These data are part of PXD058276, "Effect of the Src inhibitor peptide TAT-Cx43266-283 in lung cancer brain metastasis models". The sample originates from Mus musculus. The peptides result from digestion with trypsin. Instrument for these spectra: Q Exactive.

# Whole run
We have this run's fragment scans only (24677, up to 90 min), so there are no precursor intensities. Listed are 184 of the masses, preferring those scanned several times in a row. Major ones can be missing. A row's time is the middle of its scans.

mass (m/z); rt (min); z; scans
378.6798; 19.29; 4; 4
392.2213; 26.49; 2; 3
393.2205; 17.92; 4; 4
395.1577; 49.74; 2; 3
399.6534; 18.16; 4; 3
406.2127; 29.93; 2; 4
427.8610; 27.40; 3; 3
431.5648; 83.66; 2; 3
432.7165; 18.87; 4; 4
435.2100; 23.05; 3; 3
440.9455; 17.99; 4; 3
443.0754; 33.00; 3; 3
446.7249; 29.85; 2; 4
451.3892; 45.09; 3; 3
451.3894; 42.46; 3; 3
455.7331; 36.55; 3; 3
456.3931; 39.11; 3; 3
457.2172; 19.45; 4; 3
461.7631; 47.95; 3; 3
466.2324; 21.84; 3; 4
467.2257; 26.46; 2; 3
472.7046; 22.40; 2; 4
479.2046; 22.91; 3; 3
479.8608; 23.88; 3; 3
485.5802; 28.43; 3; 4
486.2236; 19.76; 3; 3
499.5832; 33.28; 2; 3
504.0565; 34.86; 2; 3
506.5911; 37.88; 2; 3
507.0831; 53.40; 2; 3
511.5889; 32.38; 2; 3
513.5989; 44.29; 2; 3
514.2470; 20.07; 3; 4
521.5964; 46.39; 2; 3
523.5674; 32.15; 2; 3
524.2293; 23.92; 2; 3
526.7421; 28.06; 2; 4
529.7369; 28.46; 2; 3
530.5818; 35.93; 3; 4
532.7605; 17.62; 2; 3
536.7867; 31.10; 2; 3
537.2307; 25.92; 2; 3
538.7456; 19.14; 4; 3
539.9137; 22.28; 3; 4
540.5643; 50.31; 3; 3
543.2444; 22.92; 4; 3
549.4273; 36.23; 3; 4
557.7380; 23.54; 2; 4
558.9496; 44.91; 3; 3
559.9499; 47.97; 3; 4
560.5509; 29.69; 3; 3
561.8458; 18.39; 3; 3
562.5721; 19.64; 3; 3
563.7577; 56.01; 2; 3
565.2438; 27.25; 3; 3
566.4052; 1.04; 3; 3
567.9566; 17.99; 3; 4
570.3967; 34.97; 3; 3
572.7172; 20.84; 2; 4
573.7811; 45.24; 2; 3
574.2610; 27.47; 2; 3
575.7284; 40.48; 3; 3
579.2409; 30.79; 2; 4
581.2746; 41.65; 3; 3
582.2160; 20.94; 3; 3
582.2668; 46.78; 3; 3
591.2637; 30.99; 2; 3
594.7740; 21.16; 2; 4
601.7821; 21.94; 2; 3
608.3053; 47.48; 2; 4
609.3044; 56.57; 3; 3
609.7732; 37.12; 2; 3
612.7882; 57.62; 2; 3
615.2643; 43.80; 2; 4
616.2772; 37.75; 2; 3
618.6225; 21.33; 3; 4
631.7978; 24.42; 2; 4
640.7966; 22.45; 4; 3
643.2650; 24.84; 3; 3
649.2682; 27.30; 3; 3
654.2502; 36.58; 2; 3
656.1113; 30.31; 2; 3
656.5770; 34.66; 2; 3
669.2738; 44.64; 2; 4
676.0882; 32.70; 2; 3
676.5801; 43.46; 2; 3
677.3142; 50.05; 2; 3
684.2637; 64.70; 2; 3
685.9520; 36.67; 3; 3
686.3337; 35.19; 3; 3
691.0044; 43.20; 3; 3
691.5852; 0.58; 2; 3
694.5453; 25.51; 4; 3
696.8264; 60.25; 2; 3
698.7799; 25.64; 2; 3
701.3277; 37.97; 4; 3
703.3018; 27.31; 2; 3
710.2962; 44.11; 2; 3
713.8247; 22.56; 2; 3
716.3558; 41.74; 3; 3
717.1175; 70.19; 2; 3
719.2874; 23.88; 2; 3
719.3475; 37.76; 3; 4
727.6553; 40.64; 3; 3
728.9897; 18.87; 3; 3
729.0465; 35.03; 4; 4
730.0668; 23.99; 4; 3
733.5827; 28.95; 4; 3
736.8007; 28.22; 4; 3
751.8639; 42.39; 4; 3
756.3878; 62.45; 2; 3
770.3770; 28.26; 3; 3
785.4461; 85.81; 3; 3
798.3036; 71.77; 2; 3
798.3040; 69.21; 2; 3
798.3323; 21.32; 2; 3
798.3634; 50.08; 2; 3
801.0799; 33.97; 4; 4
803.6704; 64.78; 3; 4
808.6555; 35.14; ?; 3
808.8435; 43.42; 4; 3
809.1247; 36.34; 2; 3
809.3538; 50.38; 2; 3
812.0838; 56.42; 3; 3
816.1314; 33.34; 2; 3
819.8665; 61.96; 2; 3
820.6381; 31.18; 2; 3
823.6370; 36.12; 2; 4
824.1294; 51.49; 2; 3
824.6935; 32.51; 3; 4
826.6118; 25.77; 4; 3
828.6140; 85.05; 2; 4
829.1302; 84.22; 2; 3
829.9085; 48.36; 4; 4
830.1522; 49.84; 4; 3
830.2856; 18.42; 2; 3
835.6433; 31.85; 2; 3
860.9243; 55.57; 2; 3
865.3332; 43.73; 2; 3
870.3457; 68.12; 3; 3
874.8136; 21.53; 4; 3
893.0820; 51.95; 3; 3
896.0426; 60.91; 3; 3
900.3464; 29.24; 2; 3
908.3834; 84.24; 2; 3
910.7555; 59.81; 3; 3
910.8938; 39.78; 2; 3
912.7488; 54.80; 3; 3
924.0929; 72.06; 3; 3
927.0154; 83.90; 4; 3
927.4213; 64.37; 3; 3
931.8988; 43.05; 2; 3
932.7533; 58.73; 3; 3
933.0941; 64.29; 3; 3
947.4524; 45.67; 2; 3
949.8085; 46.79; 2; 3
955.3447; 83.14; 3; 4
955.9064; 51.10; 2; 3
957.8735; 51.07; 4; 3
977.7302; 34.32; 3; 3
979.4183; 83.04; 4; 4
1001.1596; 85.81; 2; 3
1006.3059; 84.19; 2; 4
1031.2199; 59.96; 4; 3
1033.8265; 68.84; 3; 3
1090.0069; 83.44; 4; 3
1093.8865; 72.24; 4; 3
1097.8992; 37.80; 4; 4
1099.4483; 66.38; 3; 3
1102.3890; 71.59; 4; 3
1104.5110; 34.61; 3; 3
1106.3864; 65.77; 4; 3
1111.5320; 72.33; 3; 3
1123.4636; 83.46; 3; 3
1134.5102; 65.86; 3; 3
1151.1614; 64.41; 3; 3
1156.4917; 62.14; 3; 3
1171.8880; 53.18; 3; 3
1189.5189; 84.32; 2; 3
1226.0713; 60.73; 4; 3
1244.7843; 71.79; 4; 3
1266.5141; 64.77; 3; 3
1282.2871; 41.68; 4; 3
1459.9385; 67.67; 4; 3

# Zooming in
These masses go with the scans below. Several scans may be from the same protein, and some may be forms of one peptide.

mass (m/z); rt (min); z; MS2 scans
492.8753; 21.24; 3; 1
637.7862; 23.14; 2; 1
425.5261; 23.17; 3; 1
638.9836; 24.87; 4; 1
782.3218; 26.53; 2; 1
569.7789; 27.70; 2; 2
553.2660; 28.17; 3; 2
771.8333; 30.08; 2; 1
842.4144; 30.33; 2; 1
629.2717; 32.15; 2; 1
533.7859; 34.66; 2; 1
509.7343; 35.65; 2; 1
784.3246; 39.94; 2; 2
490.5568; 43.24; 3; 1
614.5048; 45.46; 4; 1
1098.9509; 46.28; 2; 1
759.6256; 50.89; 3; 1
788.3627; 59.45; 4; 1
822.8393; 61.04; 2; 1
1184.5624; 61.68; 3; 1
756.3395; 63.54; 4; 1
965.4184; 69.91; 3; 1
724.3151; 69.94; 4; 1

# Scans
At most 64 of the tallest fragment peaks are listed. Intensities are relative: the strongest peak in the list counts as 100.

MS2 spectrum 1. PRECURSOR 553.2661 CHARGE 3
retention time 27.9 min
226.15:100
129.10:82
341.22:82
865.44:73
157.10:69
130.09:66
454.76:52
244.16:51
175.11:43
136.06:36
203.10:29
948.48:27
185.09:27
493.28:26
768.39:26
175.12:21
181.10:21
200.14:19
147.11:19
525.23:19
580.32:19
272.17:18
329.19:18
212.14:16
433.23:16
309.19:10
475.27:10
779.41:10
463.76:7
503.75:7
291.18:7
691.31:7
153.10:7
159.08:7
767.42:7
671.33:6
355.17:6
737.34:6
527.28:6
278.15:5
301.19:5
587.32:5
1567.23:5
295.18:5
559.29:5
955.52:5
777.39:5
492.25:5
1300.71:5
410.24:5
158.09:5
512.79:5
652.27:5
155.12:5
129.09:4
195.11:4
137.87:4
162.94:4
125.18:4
What it could be:
1. TTPSPKT(+79.97)PPGSGEPPK [highly likely, 90%]
2. TTPS(+79.97)PKTPPGSGEPPK [less likely, 5%]
The fragments leave the site open.
Assignments for the leading candidate: 226.15 = y2-H2O | 129.10 = y1-H2O | 341.22 = y3 | 865.44 = y9 | 130.09 = y1-NH3 | 244.16 = y2 | 175.11 = a2 | 203.10 = b2 | 948.48 = y10-H3PO4 | 185.09 = b2-H2O | 768.39 = y8 | 147.11 = y1 | 525.23 = internal PPGSGE | 433.23 = y9^2 | 671.33 = y7 | 527.28 = y5 | 587.32 = y12-H3PO4^2 | 195.11 = internal PP

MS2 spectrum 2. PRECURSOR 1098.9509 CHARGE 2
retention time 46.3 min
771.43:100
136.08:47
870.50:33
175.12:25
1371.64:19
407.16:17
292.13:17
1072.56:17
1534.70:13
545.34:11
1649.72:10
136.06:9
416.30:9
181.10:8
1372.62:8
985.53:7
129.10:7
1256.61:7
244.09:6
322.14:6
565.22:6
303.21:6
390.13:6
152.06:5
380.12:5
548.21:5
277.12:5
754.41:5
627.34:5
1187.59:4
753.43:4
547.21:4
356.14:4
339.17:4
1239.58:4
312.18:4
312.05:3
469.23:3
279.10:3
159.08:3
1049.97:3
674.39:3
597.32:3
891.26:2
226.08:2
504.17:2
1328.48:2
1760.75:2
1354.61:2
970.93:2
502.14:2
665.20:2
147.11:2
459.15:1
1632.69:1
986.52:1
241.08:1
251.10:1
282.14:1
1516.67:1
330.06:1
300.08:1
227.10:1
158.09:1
What it could be:
1. SAYQDYDS(+79.97)DSDVPEELKR [almost certain, 99%]
Assignments: 771.43 = y6 | 136.08 = imm(Y) | 870.50 = y7 | 175.12 = y1 | 1371.64 = y12-H3PO4 | 407.16 = internal YQD | 292.13 = internal YQ | 1072.56 = y9 | 1534.70 = y13-H3PO4 | 545.34 = y4 | 1649.72 = y14-H3PO4 | 416.30 = y3 | 985.53 = y8 | 1256.61 = y11-H3PO4 | 244.09 = internal QD | 322.14 = b3 | 565.22 = b5 | 303.21 = y2 | 754.41 = y6-NH3 | 1187.59 = y10 | 753.43 = y6-H2O | 547.21 = b5-H2O | 356.14 = internal PEE | 469.23 = internal PEEL | 279.10 = internal DY | 159.08 = b2 | 1049.97 = precursor-H3PO4^2 | 674.39 = y5 | 597.32 = internal PEELK | 1328.48 = b12-H3PO4 | 970.93 = y16-H3PO4^2 | 1632.69 = y13 | 251.10 = internal DY-CO | 227.10 = internal PE | 158.09 = y1-NH3

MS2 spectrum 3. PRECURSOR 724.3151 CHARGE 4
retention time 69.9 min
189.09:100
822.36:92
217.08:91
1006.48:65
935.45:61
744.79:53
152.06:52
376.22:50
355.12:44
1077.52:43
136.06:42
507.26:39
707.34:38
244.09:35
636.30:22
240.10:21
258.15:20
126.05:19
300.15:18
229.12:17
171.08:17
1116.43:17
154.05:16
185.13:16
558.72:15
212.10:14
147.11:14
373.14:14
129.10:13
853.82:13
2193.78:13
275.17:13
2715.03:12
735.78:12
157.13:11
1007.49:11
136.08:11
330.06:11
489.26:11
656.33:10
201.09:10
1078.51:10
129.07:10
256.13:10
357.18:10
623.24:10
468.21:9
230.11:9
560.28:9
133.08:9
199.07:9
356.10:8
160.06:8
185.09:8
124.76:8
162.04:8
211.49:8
What it could be:
1. SEPSS(+79.97)PDHGSSAIEQDLAALDAEMTQK [about even, 55%]
2. SEPSSPDHGSS(+79.97)AIEQDLAALDAEMTQK [less likely, 15%]
3. SEPSSPDHGS(+79.97)SAIEQDLAALDAEMTQK [less likely, 15%]
4. SEPS(+79.97)SPDHGSSAIEQDLAALDAEMTQK [less likely, 10%]
The fragments leave the site open.
Assignments for the leading candidate: 189.09 = a2 | 822.36 = y7 | 217.08 = b2 | 1006.48 = y9 | 935.45 = y8 | 376.22 = y3 | 1077.52 = y10 | 507.26 = y4 | 707.34 = y6 | 244.09 = internal QD | 636.30 = y5 | 258.15 = y2-NH3 | 300.15 = internal DLA | 229.12 = internal DL | 185.13 = internal AI | 212.10 = internal TQ-H2O | 147.11 = y1 | 129.10 = y1-H2O | 275.17 = y2 | 157.13 = internal AI-CO | 201.09 = internal AE | 230.11 = internal TQ | 199.07 = b2-H2O | 185.09 = internal PS

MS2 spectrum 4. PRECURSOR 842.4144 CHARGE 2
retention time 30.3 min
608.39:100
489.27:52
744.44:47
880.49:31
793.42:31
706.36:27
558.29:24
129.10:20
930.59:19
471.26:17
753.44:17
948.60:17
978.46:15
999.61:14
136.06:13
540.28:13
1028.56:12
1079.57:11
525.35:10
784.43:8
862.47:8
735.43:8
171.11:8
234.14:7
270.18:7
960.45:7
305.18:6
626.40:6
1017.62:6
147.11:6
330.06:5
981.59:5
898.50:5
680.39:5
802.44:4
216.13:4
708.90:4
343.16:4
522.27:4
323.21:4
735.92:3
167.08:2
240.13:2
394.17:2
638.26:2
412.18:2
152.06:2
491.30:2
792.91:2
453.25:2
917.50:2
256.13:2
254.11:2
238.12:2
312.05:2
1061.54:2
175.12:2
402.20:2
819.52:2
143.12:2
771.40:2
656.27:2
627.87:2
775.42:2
What it could be:
1. VAVVRT(+79.97)PPKS(+79.97)PSASK [more likely than not, 70%]
2. VAVVRT(+79.97)PPKSPS(+79.97)ASK [less likely, 25%]
The fragments leave the site open.
Assignments for the leading candidate: 608.39 = b6-H3PO4 | 489.27 = y5 | 880.49 = y9-H3PO4 | 793.42 = precursor-H3PO4^2 | 706.36 = b6 | 558.29 = y6-H3PO4 | 129.10 = y1-H2O | 930.59 = b9-H3PO4 | 471.26 = y5-H2O | 978.46 = y9 | 1028.56 = b9 | 525.35 = b5 | 171.11 = b2 | 234.14 = y2 | 270.18 = b3 | 960.45 = y9-H2O | 305.18 = y3 | 147.11 = y1 | 216.13 = y2-H2O | 343.16 = internal PSAS | 323.21 = internal PPK | 638.26 = y6-H2O | 256.13 = internal PSA | 238.12 = internal PSA-H2O | 143.12 = a2

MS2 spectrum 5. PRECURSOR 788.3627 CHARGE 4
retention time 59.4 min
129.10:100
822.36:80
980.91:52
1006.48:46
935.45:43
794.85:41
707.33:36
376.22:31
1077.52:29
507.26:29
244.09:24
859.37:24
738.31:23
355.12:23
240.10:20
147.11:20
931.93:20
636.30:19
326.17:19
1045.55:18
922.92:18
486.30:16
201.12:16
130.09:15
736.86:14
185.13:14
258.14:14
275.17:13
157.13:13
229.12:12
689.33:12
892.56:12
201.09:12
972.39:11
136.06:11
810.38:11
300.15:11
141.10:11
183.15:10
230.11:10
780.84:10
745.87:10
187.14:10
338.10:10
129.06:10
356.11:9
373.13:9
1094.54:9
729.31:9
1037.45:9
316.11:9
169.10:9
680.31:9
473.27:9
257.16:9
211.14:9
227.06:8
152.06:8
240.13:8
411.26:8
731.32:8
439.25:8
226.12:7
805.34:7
What it could be:
1. KKSEPSS(+79.97)PDHGSSAIEQDLAALDAEMTQK [about even, 60%]
2. KKSEPS(+79.97)SPDHGSSAIEQDLAALDAEMTQK [less likely, 20%]
3. KKSEPSSPDHGS(+79.97)SAIEQDLAALDAEMTQK [less likely, 10%]
The fragments leave the site open.
Assignments for the leading candidate: 129.10 = b2^2 | 822.36 = y7 | 980.91 = b18^2 | 1006.48 = y9 | 935.45 = y8 | 794.85 = b15^2 | 707.33 = y6 | 376.22 = y3 | 1077.52 = y10 | 507.26 = y4 | 244.09 = internal QD | 859.37 = b16^2 | 738.31 = b14^2 | 355.12 = internal EQD-H2O | 147.11 = y1 | 931.93 = b18-H3PO4^2 | 636.30 = y5 | 201.12 = internal DL-CO | 130.09 = y1-NH3 | 185.13 = internal AI | 258.14 = y2-NH3 | 275.17 = y2 | 157.13 = internal AI-CO | 229.12 = internal DL | 689.33 = y6-H2O | 201.09 = internal AE | 972.39 = b18-NH3^2 | 810.38 = b16-H3PO4^2 | 300.15 = internal DLA | 230.11 = internal TQ | 373.13 = internal EQD | 729.31 = b14-H2O^2 | 1037.45 = b19^2 | 316.11 = internal DAE | 473.27 = b4 | 257.16 = y2-H2O | 805.34 = y7-NH3

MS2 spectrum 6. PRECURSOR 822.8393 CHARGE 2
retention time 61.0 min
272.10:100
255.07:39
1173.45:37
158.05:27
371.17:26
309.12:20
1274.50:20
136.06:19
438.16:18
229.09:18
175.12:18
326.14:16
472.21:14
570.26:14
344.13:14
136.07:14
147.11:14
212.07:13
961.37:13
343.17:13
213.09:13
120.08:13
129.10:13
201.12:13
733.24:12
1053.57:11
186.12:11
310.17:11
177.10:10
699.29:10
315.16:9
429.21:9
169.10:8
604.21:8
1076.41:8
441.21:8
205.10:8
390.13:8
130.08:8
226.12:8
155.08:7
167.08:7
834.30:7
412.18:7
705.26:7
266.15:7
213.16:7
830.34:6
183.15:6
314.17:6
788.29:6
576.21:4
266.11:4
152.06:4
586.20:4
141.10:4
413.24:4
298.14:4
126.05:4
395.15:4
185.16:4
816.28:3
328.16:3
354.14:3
What it could be:
1. (+43.01)-NNVTPDMMEEMYK [highly likely, 85%]
2. another sequence or form [less likely, 15%]
Assignments: 272.10 = b2 | 255.07 = b2-NH3 | 1173.45 = y9 | 158.05 = b1 | 371.17 = b3 | 1274.50 = y10 | 472.21 = b4 | 570.26 = y4 | 344.13 = internal PDM | 136.07 = imm(Y) | 147.11 = y1 | 961.37 = y7 | 343.17 = a3 | 213.09 = internal PD | 129.10 = y1-H2O | 201.12 = internal VT | 733.24 = internal PDMMEE | 310.17 = y2 | 699.29 = y5 | 315.16 = internal NVT | 604.21 = internal PDMME | 1076.41 = y8 | 441.21 = y3 | 390.13 = internal MEE | 130.08 = y1-NH3 | 830.34 = y6 | 354.14 = b3-NH3

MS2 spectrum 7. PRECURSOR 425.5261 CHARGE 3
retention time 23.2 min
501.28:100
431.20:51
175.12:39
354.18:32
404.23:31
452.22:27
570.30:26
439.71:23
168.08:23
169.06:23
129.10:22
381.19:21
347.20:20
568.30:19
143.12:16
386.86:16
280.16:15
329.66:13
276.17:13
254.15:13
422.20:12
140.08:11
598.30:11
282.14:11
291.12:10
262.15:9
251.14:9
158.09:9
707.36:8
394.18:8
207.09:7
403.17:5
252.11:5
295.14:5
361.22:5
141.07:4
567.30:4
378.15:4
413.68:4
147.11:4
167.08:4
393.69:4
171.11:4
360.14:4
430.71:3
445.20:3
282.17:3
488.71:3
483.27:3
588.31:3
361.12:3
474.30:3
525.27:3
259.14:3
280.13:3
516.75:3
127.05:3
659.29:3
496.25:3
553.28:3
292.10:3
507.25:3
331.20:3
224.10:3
What it could be:
1. QGLGNHS(+79.97)PGATR [almost certain, 99%]
Assignments: 501.28 = y5 | 175.12 = y1 | 354.18 = y7-H3PO4^2 | 404.23 = y4 | 452.22 = b5-H2O | 570.30 = y6-H3PO4 | 439.71 = y9-H3PO4^2 | 168.08 = b2-H2O | 169.06 = b2-NH3 | 347.20 = y3 | 143.12 = internal GL-CO | 276.17 = y2 | 282.14 = b3-NH3 | 251.14 = y5^2 | 158.09 = a2 | 707.36 = y7-H3PO4 | 403.17 = y7^2 | 252.11 = internal NH | 295.14 = b6-H2O^2 | 171.11 = internal GL | 488.71 = y9^2 | 483.27 = y5-H2O | 259.14 = y2-NH3 | 496.25 = y10-H3PO4^2

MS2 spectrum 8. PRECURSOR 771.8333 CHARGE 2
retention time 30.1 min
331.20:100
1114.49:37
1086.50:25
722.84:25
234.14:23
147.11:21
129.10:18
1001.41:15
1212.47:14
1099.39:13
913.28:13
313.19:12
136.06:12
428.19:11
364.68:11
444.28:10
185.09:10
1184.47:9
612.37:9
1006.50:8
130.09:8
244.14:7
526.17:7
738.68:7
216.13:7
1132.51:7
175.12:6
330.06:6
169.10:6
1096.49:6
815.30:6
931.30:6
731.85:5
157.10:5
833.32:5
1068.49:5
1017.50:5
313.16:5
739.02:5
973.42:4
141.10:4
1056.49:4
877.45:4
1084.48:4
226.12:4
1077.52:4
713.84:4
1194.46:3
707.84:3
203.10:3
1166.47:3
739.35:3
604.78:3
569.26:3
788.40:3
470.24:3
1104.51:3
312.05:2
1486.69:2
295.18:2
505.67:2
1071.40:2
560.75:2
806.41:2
What it could be:
1. RSS(+79.97)DTC(+57.02)GSPALPSK [more likely than not, 75%]
2. RS(+79.97)SDTC(+57.02)GSPALPSK [less likely, 25%]
The fragments leave the site open.
Assignments for the leading candidate: 331.20 = y3 | 1114.49 = b11-H3PO4 | 722.84 = precursor-H3PO4^2 | 234.14 = y2 | 147.11 = y1 | 129.10 = y1-H2O | 1001.41 = b10-H3PO4 | 1212.47 = b11 | 1099.39 = b10 | 913.28 = b8-H2O | 313.19 = y3-H2O | 428.19 = b4-H3PO4 | 444.28 = y4 | 185.09 = internal SP | 1184.47 = a11 | 612.37 = y6 | 130.09 = y1-NH3 | 244.14 = b2 | 526.17 = b4 | 216.13 = y2-H2O | 169.10 = internal PA | 931.30 = b8 | 157.10 = internal SP-CO | 833.32 = b8-H3PO4 | 1017.50 = y10 | 313.16 = b3-H3PO4 | 141.10 = internal PA-CO | 1194.46 = b11-H2O | 505.67 = b9-H2O^2

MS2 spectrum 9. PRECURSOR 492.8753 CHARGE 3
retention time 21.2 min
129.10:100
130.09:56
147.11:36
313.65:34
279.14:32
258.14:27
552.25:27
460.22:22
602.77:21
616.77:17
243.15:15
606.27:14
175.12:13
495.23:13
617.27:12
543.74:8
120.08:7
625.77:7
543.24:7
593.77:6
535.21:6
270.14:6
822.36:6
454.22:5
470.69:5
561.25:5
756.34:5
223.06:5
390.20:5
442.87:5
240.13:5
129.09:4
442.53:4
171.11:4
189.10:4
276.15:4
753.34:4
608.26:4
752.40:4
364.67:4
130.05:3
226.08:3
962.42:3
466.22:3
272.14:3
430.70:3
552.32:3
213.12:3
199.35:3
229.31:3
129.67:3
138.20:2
What it could be:
1. ERRDS(+79.97)FSENEK [almost certain, 98%]
Assignments: 129.10 = y1-H2O | 130.09 = y1-NH3 | 147.11 = y1 | 313.65 = b5-H3PO4^2 | 279.14 = b4^2 | 258.14 = y2-H2O | 552.25 = b9-H3PO4^2 | 460.22 = precursor-H3PO4^3 | 616.77 = b10-H3PO4^2 | 606.27 = y5 | 495.23 = b8-H3PO4^2 | 120.08 = imm(F) | 535.21 = b8-H2O^2 | 270.14 = b4-H2O^2 | 822.36 = y7-H3PO4 | 470.69 = b7-H2O^2 | 390.20 = y3 | 276.15 = y2 | 753.34 = y6 | 272.14 = internal RD | 430.70 = b7-H3PO4^2

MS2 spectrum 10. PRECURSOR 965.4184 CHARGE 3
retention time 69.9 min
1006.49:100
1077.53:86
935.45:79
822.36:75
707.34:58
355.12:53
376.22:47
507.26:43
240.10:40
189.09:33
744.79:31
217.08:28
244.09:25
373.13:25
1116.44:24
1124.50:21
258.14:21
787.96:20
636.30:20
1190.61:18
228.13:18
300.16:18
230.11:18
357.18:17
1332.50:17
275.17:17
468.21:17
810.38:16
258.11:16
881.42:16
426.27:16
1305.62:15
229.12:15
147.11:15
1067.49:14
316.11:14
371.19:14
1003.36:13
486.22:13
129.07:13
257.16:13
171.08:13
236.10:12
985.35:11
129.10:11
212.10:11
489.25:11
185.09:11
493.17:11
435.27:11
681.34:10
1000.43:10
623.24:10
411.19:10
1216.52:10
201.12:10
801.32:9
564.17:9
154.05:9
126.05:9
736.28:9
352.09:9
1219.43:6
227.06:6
What it could be:
1. SEPSS(+79.97)PDHGSSAIEQDLAALDAEMTQK [about even, 60%]
2. SEPS(+79.97)SPDHGSSAIEQDLAALDAEMTQK [less likely, 20%]
3. SEPSSPDHGS(+79.97)SAIEQDLAALDAEMTQK [less likely, 10%]
4. SEPSSPDHGSS(+79.97)AIEQDLAALDAEMTQK [less likely, 5%]
The fragments leave the site open.
Assignments for the leading candidate: 1006.49 = y9 | 1077.53 = y10 | 935.45 = y8 | 822.36 = y7 | 707.34 = y6 | 355.12 = internal EQD-H2O | 376.22 = y3 | 507.26 = y4 | 240.10 = internal EQ-H2O | 189.09 = a2 | 217.08 = b2 | 244.09 = internal QD | 373.13 = internal EQD | 258.14 = y2-NH3 | 636.30 = y5 | 1190.61 = y11 | 300.16 = internal DLA | 230.11 = internal TQ | 357.18 = internal QDL | 1332.50 = b13 | 275.17 = y2 | 258.11 = internal EQ | 229.12 = internal DL | 147.11 = y1 | 316.11 = internal DAE | 371.19 = internal IEQ | 486.22 = internal IEQD | 257.16 = y2-H2O | 129.10 = y1-H2O | 212.10 = internal TQ-H2O | 489.25 = y4-H2O | 185.09 = internal PS | 201.12 = internal DL-CO | 564.17 = internal PSS(+79.97)PD | 352.09 = internal PSS(+79.97) | 1219.43 = b12

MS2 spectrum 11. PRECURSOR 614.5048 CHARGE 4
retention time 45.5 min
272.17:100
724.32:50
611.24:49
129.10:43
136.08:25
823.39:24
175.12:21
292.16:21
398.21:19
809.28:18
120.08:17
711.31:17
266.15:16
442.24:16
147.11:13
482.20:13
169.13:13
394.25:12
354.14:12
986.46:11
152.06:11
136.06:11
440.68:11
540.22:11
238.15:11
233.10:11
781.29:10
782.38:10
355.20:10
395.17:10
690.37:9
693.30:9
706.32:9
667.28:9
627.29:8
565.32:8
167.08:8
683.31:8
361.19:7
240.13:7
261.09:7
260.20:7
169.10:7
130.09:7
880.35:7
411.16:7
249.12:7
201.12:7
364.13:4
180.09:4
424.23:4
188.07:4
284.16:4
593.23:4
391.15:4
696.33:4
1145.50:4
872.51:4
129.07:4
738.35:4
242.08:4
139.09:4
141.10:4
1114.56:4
What it could be:
1. TDHGAEIVYKS(+79.97)PVVS(+79.97)GDTS(+79.97)PR [highly likely, 90%]
2. TDHGAEIVYKS(+79.97)PVVS(+79.97)GDT(+79.97)SPR [less likely, 5%]
The fragments leave the site open.
Assignments for the leading candidate: 272.17 = y2 | 724.32 = b7 | 611.24 = b6 | 136.08 = imm(Y) | 823.39 = b8 | 175.12 = y1 | 292.16 = internal YK | 442.24 = y4-H3PO4 | 482.20 = b5 | 354.14 = b3 | 986.46 = b9 | 440.68 = y8-H3PO4^2 | 540.22 = y4 | 781.29 = y7-H3PO4 | 395.17 = internal HGAE | 706.32 = b7-H2O | 880.35 = y8-H3PO4 | 411.16 = b4 | 364.13 = internal S(+79.97)PV | 593.23 = b6-H2O | 391.15 = y7-H3PO4^2 | 696.33 = a7 | 129.07 = internal GA | 1114.56 = b10

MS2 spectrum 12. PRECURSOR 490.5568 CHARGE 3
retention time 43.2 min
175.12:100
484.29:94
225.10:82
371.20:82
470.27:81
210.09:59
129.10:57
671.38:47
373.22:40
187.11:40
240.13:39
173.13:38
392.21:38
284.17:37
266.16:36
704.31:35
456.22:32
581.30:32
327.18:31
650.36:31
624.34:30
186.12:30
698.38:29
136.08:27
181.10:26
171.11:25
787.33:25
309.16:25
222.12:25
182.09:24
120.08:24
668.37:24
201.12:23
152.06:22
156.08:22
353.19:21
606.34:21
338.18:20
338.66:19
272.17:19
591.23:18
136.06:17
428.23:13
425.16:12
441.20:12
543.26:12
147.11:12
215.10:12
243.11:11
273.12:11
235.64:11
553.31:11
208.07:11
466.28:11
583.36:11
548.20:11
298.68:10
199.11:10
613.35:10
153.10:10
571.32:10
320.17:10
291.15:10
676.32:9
What it could be:
1. SRT(+79.97)PS(+79.97)LPTPPTR [about even, 50%]
2. S(+79.97)RTPS(+79.97)LPTPPTR [about even, 45%]
The fragments leave the site open.
Assignments for the leading candidate: 175.12 = y1 | 470.27 = y4 | 373.22 = y3 | 704.31 = b6-H3PO4 | 327.18 = b3-H3PO4 | 650.36 = y6-H2O | 668.37 = y6 | 591.23 = b5-H3PO4 | 425.16 = b3 | 235.64 = y4^2 | 553.31 = y5-H2O | 571.32 = y5

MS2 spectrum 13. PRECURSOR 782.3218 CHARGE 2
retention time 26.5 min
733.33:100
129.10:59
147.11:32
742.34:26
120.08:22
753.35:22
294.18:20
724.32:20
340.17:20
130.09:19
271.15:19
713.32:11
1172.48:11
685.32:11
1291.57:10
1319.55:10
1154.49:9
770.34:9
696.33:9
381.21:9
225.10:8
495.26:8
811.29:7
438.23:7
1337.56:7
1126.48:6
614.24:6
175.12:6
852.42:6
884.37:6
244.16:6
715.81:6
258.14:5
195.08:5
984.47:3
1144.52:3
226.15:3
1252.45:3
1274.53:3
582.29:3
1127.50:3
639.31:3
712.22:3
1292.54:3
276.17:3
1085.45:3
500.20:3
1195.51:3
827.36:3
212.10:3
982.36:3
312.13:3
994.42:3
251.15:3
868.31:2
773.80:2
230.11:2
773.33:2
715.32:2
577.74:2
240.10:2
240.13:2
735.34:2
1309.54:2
What it could be:
1. RNS(+79.97)C(+57.02)NVGGGSGGSFK [almost certain, 99%]
Assignments: 733.33 = precursor-H3PO4^2 | 129.10 = y1-H2O | 147.11 = y1 | 120.08 = imm(F) | 753.35 = y9 | 294.18 = y2 | 340.17 = b3-H3PO4 | 130.09 = y1-NH3 | 271.15 = b2 | 713.32 = b6-H3PO4 | 1172.48 = b13-H3PO4 | 1319.55 = b14-H3PO4 | 770.34 = b7-H3PO4 | 696.33 = y8 | 381.21 = y3 | 495.26 = y5 | 811.29 = b6 | 438.23 = y4 | 614.24 = b5-H3PO4 | 852.42 = y10 | 884.37 = b9-H3PO4 | 1252.45 = b13-H2O | 582.29 = y6 | 639.31 = y7 | 712.22 = b5 | 276.17 = y2-H2O | 1085.45 = b12-H3PO4 | 500.20 = b4-H3PO4 | 1195.51 = y13-H3PO4 | 827.36 = b8-H3PO4 | 982.36 = b9 | 868.31 = b7 | 773.80 = precursor-NH3^2 | 735.34 = y9-H2O | 1309.54 = y14-H3PO4

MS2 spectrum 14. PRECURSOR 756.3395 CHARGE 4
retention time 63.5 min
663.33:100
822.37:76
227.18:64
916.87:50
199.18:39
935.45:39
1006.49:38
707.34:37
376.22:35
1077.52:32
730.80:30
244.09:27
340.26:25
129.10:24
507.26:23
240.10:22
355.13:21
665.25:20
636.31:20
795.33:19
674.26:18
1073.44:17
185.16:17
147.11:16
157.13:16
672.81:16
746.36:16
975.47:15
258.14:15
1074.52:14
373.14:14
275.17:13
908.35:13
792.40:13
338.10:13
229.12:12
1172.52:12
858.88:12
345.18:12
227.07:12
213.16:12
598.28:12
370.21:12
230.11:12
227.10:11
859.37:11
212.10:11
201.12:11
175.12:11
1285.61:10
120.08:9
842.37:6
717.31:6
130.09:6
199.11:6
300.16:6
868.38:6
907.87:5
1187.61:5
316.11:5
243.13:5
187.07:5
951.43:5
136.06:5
What it could be:
1. KSEPSS(+79.97)PDHGSSAIEQDLAALDAEMTQK [about even, 60%]
2. KSEPS(+79.97)SPDHGSSAIEQDLAALDAEMTQK [less likely, 30%]
3. KSEPSSPDHGS(+79.97)SAIEQDLAALDAEMTQK [less likely, 5%]
The fragments leave the site open.
Assignments for the leading candidate: 822.37 = y7 | 916.87 = b17^2 | 935.45 = y8 | 1006.49 = y9 | 707.34 = y6 | 376.22 = y3 | 1077.52 = y10 | 730.80 = b14^2 | 244.09 = internal QD | 129.10 = y1-H2O | 507.26 = y4 | 355.13 = internal EQD-H2O | 665.25 = b13-H2O^2 | 636.31 = y5 | 795.33 = b15^2 | 674.26 = b13^2 | 147.11 = y1 | 258.14 = y2-NH3 | 373.14 = internal EQD | 275.17 = y2 | 229.12 = internal DL | 345.18 = b3 | 598.28 = b6-H3PO4 | 230.11 = internal TQ | 227.10 = internal EP | 212.10 = internal TQ-H2O | 201.12 = internal DL-CO | 130.09 = y1-NH3 | 199.11 = b2-NH3 | 300.16 = internal DLA | 907.87 = b17-H2O^2 | 316.11 = internal DAE | 243.13 = internal IE | 187.07 = internal DA

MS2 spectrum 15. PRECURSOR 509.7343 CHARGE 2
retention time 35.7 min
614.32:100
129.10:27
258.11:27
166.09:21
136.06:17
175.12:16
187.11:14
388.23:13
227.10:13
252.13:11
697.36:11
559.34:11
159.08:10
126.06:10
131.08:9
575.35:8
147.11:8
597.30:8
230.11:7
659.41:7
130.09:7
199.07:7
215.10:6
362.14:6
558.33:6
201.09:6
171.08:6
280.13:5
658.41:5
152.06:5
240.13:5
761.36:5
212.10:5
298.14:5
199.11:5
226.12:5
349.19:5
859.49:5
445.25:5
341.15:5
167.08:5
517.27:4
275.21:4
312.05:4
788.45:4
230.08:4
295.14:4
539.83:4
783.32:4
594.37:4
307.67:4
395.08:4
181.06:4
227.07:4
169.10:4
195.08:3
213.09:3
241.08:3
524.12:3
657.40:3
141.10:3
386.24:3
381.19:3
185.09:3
What it could be:
1. (+43.01)-DVM(+15.99)PEVNR [highly likely, 85%]
2. another sequence or form [less likely, 15%]
Assignments: 614.32 = y5 | 258.11 = b2 | 175.12 = y1 | 388.23 = y3 | 697.36 = y6-CH4SO | 597.30 = y5-NH3 | 230.11 = a2 | 761.36 = y6 | 349.19 = y6-CH4SO^2 | 341.15 = b3-CH4SO | 517.27 = y4 | 307.67 = y5^2 | 381.19 = y6^2

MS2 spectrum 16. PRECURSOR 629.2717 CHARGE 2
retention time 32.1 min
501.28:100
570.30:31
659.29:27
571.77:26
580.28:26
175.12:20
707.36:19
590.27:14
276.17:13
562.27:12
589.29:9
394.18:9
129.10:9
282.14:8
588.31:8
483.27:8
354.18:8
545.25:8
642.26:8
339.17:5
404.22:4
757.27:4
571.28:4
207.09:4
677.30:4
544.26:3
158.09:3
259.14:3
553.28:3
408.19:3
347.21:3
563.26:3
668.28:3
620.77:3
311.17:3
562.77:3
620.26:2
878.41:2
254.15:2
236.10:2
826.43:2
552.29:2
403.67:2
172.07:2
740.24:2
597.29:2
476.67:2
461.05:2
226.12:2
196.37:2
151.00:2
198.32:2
Compared with scan 7, the neutral mass is about 17.03 Da lighter. The peaks in common include scan 7's y1, y2, y3, y4 and y5.
What it could be:
1. (-17.03)-QGLGNHS(+79.97)PGATR [almost certain, 99%]
Assignments: 501.28 = y5 | 570.30 = y6-H3PO4 | 659.29 = b7-H3PO4 | 580.28 = precursor-H3PO4^2 | 175.12 = y1 | 707.36 = y7-H3PO4 | 590.27 = b6 | 276.17 = y2 | 562.27 = a6 | 282.14 = b3 | 483.27 = y5-H2O | 354.18 = y7-H3PO4^2 | 545.25 = y10^2 | 339.17 = b4 | 404.22 = y4 | 757.27 = b7 | 158.09 = y1-NH3 | 259.14 = y2-NH3 | 347.21 = y3 | 668.28 = y6 | 620.77 = precursor-H2O^2 iso1 | 311.17 = a4 | 620.26 = precursor-H2O^2 | 254.15 = a3 | 172.07 = internal GN | 740.24 = b7-NH3 | 226.12 = internal PGA

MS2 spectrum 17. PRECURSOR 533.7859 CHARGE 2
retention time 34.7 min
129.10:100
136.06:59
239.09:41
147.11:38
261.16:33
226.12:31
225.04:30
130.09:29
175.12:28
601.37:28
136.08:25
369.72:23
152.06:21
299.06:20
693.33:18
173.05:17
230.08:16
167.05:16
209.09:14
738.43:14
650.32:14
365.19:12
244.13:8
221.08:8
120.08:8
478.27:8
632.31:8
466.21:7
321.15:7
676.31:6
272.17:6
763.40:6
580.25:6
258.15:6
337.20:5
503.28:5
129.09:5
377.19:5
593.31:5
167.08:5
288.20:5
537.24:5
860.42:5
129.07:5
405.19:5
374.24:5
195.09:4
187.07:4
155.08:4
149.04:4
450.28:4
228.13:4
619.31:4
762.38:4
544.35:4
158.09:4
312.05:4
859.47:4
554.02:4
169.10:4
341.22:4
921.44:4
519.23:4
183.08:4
What it could be:
1. KS(+79.97)INGLINK [almost certain, 99%]
Assignments: 129.10 = y1-H2O | 147.11 = y1 | 261.16 = y2 | 130.09 = y1-NH3 | 693.33 = b6 | 244.13 = y2-NH3 | 676.31 = b6-NH3 | 580.25 = b5 | 374.24 = y3 | 921.44 = y8-NH3

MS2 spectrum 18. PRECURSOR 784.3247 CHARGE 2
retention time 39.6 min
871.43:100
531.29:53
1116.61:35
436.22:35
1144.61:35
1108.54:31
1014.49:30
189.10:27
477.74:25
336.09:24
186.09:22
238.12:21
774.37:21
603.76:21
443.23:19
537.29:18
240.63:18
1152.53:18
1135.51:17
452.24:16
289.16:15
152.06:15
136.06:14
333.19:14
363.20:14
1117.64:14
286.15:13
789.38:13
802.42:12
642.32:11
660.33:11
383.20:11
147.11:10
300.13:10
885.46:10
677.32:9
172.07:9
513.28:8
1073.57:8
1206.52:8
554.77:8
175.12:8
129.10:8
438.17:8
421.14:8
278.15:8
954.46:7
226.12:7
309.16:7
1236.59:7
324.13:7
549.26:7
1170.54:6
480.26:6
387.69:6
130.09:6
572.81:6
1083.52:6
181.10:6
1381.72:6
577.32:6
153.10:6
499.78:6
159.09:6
What it could be:
1. GGGQSS(+79.97)PQEEPTWK [highly likely, 85%]
2. GGGQS(+79.97)SPQEEPTWK [less likely, 10%]
The fragments leave the site open.
Assignments for the leading candidate: 531.29 = y4 | 1014.49 = y8 | 333.19 = y2 | 789.38 = y6 | 642.32 = y5-H2O | 660.33 = y5 | 147.11 = y1 | 300.13 = b4 | 172.07 = b3 | 513.28 = y4-H2O | 129.10 = y1-H2O | 1170.54 = y10-H3PO4 | 130.09 = y1-NH3 | 1083.52 = y9-H3PO4 | 159.09 = imm(W)

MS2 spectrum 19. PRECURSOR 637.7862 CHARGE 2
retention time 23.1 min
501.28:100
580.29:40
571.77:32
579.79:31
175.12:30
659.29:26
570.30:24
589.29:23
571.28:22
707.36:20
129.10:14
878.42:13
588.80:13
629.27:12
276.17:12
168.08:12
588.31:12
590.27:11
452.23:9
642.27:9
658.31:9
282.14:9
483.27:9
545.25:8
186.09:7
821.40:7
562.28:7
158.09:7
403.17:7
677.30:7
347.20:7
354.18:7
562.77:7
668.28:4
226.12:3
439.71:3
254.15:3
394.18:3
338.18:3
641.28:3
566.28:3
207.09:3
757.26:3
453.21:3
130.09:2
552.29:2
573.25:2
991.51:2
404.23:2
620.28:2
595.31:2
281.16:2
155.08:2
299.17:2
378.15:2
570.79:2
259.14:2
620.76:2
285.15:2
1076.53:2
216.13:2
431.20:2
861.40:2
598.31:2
The same neutral mass as scan 7, in a different charge state and at about the same time. Recurring here: that scan's y1, y2, y3, y4, y5 and y7^2.
What it could be:
1. QGLGNHS(+79.97)PGATR [almost certain, 99%]
Assignments: 501.28 = y5 | 175.12 = y1 | 570.30 = y6-H3PO4 | 589.29 = b6-H2O | 707.36 = y7-H3PO4 | 878.42 = y9-H3PO4 | 588.80 = precursor-H3PO4^2 | 629.27 = precursor-NH3^2 | 276.17 = y2 | 168.08 = b2-H2O | 590.27 = b6-NH3 | 452.23 = b5-H2O | 282.14 = b3-NH3 | 483.27 = y5-H2O | 545.25 = y10^2 | 186.09 = b2 | 821.40 = y8-H3PO4 | 158.09 = a2 | 403.17 = y7^2 | 347.20 = y3 | 354.18 = y7-H3PO4^2 | 668.28 = y6 | 226.12 = internal PGA | 439.71 = y9-H3PO4^2 | 338.18 = b4-H2O | 757.26 = b7-NH3 | 453.21 = b5-NH3 | 991.51 = y10-H3PO4 | 404.23 = y4 | 281.16 = b3-H2O | 155.08 = internal PG | 299.17 = b3 | 259.14 = y2-NH3

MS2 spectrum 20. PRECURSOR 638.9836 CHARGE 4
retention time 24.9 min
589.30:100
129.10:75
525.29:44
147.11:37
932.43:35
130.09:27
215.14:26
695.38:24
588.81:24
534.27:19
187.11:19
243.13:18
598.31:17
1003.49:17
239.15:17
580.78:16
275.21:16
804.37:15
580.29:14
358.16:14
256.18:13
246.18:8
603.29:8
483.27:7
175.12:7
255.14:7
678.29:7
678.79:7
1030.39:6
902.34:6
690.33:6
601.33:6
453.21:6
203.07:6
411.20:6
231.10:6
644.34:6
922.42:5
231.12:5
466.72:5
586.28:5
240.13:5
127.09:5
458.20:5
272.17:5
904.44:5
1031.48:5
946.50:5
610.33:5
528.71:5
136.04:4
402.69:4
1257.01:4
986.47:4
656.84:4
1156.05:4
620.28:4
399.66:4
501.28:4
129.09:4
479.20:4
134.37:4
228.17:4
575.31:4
What it could be: not identified

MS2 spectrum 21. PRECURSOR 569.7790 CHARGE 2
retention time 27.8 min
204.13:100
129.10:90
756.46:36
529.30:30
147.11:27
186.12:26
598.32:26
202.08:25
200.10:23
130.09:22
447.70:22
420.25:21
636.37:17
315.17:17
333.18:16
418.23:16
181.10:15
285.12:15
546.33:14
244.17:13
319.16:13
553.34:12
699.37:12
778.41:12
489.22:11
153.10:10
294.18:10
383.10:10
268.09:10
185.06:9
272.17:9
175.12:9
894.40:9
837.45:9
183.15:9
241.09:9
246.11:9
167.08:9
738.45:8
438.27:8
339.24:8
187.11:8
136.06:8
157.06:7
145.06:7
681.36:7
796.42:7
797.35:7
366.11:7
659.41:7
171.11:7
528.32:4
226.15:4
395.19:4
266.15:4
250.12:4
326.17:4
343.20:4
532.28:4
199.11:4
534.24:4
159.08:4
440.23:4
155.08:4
What it could be:
1. SNT(+79.97)PIKVDGK [almost certain, 99%]
Assignments: 204.13 = y2 | 129.10 = y1-H2O | 756.46 = y7 | 529.30 = y5-NH3 | 147.11 = y1 | 186.12 = y2-H2O | 202.08 = b2 | 130.09 = y1-NH3 | 420.25 = y8-H3PO4^2 | 418.23 = y4 | 285.12 = b3-H3PO4 | 546.33 = y5 | 319.16 = y3 | 553.34 = internal PIKVD | 383.10 = b3 | 185.06 = b2-NH3 | 837.45 = b8-H3PO4 | 738.45 = y7-H2O | 339.24 = internal PIK | 187.11 = y2-NH3 | 659.41 = y6 | 528.32 = y5-H2O

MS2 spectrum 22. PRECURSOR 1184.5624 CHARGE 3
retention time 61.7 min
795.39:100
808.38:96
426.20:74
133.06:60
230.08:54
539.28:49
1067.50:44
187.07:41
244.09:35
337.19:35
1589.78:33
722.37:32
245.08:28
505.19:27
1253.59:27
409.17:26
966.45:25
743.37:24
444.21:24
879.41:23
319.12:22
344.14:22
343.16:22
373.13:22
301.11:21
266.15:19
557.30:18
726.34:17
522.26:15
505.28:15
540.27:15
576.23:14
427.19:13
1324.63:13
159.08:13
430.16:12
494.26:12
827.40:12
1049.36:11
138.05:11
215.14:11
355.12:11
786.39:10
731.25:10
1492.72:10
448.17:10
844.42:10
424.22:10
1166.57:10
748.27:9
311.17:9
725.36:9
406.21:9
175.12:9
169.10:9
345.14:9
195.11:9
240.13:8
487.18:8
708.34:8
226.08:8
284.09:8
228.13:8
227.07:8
What it could be:
1. DEVVS(+79.97)PLPSALQGSSGSLSAPPAASVTSAPSTSSSSR [more likely than not, 80%]
2. DEVVSPLPS(+79.97)ALQGSSGSLSAPPAASVTSAPSTSSSSR [less likely, 5%]
3. another sequence or form [less likely, 15%]
The fragments leave the site open.
Assignments for the leading candidate: 795.39 = y17^2 | 808.38 = y8 | 1067.50 = y11 | 337.19 = internal APPA | 1589.78 = y17 | 722.37 = b7-H3PO4 | 245.08 = b2 | 1253.59 = y13 | 966.45 = y10 | 879.41 = y9 | 319.12 = internal SSGS | 344.14 = b3 | 343.16 = internal SAPS | 266.15 = internal APP | 1324.63 = y14 | 786.39 = y17-H2O^2 | 1492.72 = y16 | 424.22 = internal PPAAS | 1166.57 = y12 | 175.12 = y1 | 240.13 = internal PAA | 227.07 = b2-H2O

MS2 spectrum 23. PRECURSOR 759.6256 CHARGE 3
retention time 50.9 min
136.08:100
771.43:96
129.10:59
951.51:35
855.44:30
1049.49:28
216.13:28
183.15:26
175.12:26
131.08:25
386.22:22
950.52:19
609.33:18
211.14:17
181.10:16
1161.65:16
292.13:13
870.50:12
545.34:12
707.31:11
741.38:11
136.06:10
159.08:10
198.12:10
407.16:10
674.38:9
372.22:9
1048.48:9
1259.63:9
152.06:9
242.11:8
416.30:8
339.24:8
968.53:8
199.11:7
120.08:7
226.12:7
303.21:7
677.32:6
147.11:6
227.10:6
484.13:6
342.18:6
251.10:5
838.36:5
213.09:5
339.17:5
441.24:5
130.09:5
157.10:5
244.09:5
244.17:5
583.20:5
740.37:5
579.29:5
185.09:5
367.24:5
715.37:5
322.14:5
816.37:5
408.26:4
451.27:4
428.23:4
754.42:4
Relative to scan 2, this peptide measures about 79.97 Da heavier. Recurring here: scan 2's b3, y1, y2, y3, y4, y5, y6 and y7.
What it could be:
1. SAYQDYDS(+79.97)DS(+79.97)DVPEELKR [about even, 55%]
2. SAYQDY(+79.97)DS(+79.97)DSDVPEELKR [less likely, 20%]
3. SAYQDY(+79.97)DSDS(+79.97)DVPEELKR [less likely, 15%]
The fragments leave the site open.
Assignments for the leading candidate: 136.08 = imm(Y) | 771.43 = y6 | 175.12 = y1 | 131.08 = a2 | 386.22 = y6^2 | 870.50 = y7 | 545.34 = y4 | 159.08 = b2 | 407.16 = internal YQD | 674.38 = y5 | 416.30 = y3 | 303.21 = y2 | 322.14 = b3 | 754.42 = y6-NH3

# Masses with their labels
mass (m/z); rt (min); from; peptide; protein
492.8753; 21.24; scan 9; ERRDS(+79.97)FSENEK; Cwc22
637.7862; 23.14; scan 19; QGLGNHS(+79.97)PGATR; Apbb1ip
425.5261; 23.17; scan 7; QGLGNHS(+79.97)PGATR; Apbb1ip
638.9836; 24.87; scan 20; unlabelled; -
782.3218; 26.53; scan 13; RNS(+79.97)C(+57.02)NVGGGSGGSFK; Mepce
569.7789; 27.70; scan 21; SNT(+79.97)PIKVDGK; Gpi
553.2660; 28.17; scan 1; TTPSPKT(+79.97)PPGSGEPPK (site uncertain); Mapt
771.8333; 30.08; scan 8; RSS(+79.97)DTC(+57.02)GSPALPSK (site uncertain); Apbb1ip
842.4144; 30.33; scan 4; VAVVRT(+79.97)PPKS(+79.97)PSASK (site uncertain); Mapt
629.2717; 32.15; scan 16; (-17.03)-QGLGNHS(+79.97)PGATR; Apbb1ip
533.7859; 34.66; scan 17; KS(+79.97)INGLINK; Cwc22
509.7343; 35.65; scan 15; (+43.01)-DVM(+15.99)PEVNR; Gpi
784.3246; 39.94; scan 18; GGGQSS(+79.97)PQEEPTWK (site uncertain); Cwc22
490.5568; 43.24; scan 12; SRT(+79.97)PS(+79.97)LPTPPTR (site uncertain); Mapt
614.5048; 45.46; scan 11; TDHGAEIVYKS(+79.97)PVVS(+79.97)GDTS(+79.97)PR (site uncertain); Mapt
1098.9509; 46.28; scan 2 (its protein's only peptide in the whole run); SAYQDYDS(+79.97)DSDVPEELKR; Vps50 (rests on one peptide)
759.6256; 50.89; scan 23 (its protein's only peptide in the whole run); SAYQDYDS(+79.97)DS(+79.97)DVPEELKR (site uncertain); Vps50 (rests on one peptide)
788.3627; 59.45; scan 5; KKSEPSS(+79.97)PDHGSSAIEQDLAALDAEMTQK (site uncertain); Plcb1
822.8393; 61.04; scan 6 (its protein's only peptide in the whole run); (+43.01)-NNVTPDMMEEMYK; Rpl5 (rests on one peptide)
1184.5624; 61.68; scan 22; DEVVS(+79.97)PLPSALQGSSGSLSAPPAASVTSAPSTSSSSR (site uncertain); Mepce
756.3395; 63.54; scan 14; KSEPSS(+79.97)PDHGSSAIEQDLAALDAEMTQK (site uncertain); Plcb1
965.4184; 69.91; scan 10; SEPSS(+79.97)PDHGSSAIEQDLAALDAEMTQK (site uncertain); Plcb1
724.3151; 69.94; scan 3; SEPSS(+79.97)PDHGSSAIEQDLAALDAEMTQK (site uncertain); Plcb1

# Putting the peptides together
- Scans 1, 4, 11 and 12: 4 peptides of Microtubule-associated protein tau (Mapt, P10637). These scans cover residues 467-482, 502-513, 518-532 and 678-698 of its 733 residues.
- Scans 3, 5, 10 and 14: 3 peptides of 1-phosphatidylinositol 4,5-bisphosphate phosphodiesterase beta-1 (Plcb1, Q9Z1B3). These scans cover residues 976-1004 of its 1216 residues.
- Scans 7, 8, 16 and 19: 2 peptides of Amyloid beta A4 precursor protein-binding family B member 1-interacting protein (Apbb1ip, Q8R5A3). These scans cover residues 501-512 and 530-543 of its 670 residues.
- Scans 9, 17 and 18: 3 peptides of Pre-mRNA-splicing factor CWC22 homolog (Cwc22, Q8C5N3). These scans cover residues 101-114, 162-170 and 825-835 of its 908 residues.
- Scans 13 and 22: 2 peptides of 7SK snRNA methylphosphate capping enzyme (Mepce, Q8K3A9). These scans cover residues 124-138 and 303-339 of its 666 residues.
- Scans 15 and 21: 2 peptides of Glucose-6-phosphate isomerase (Gpi, P06745). These scans cover residues 107-124 of its 558 residues.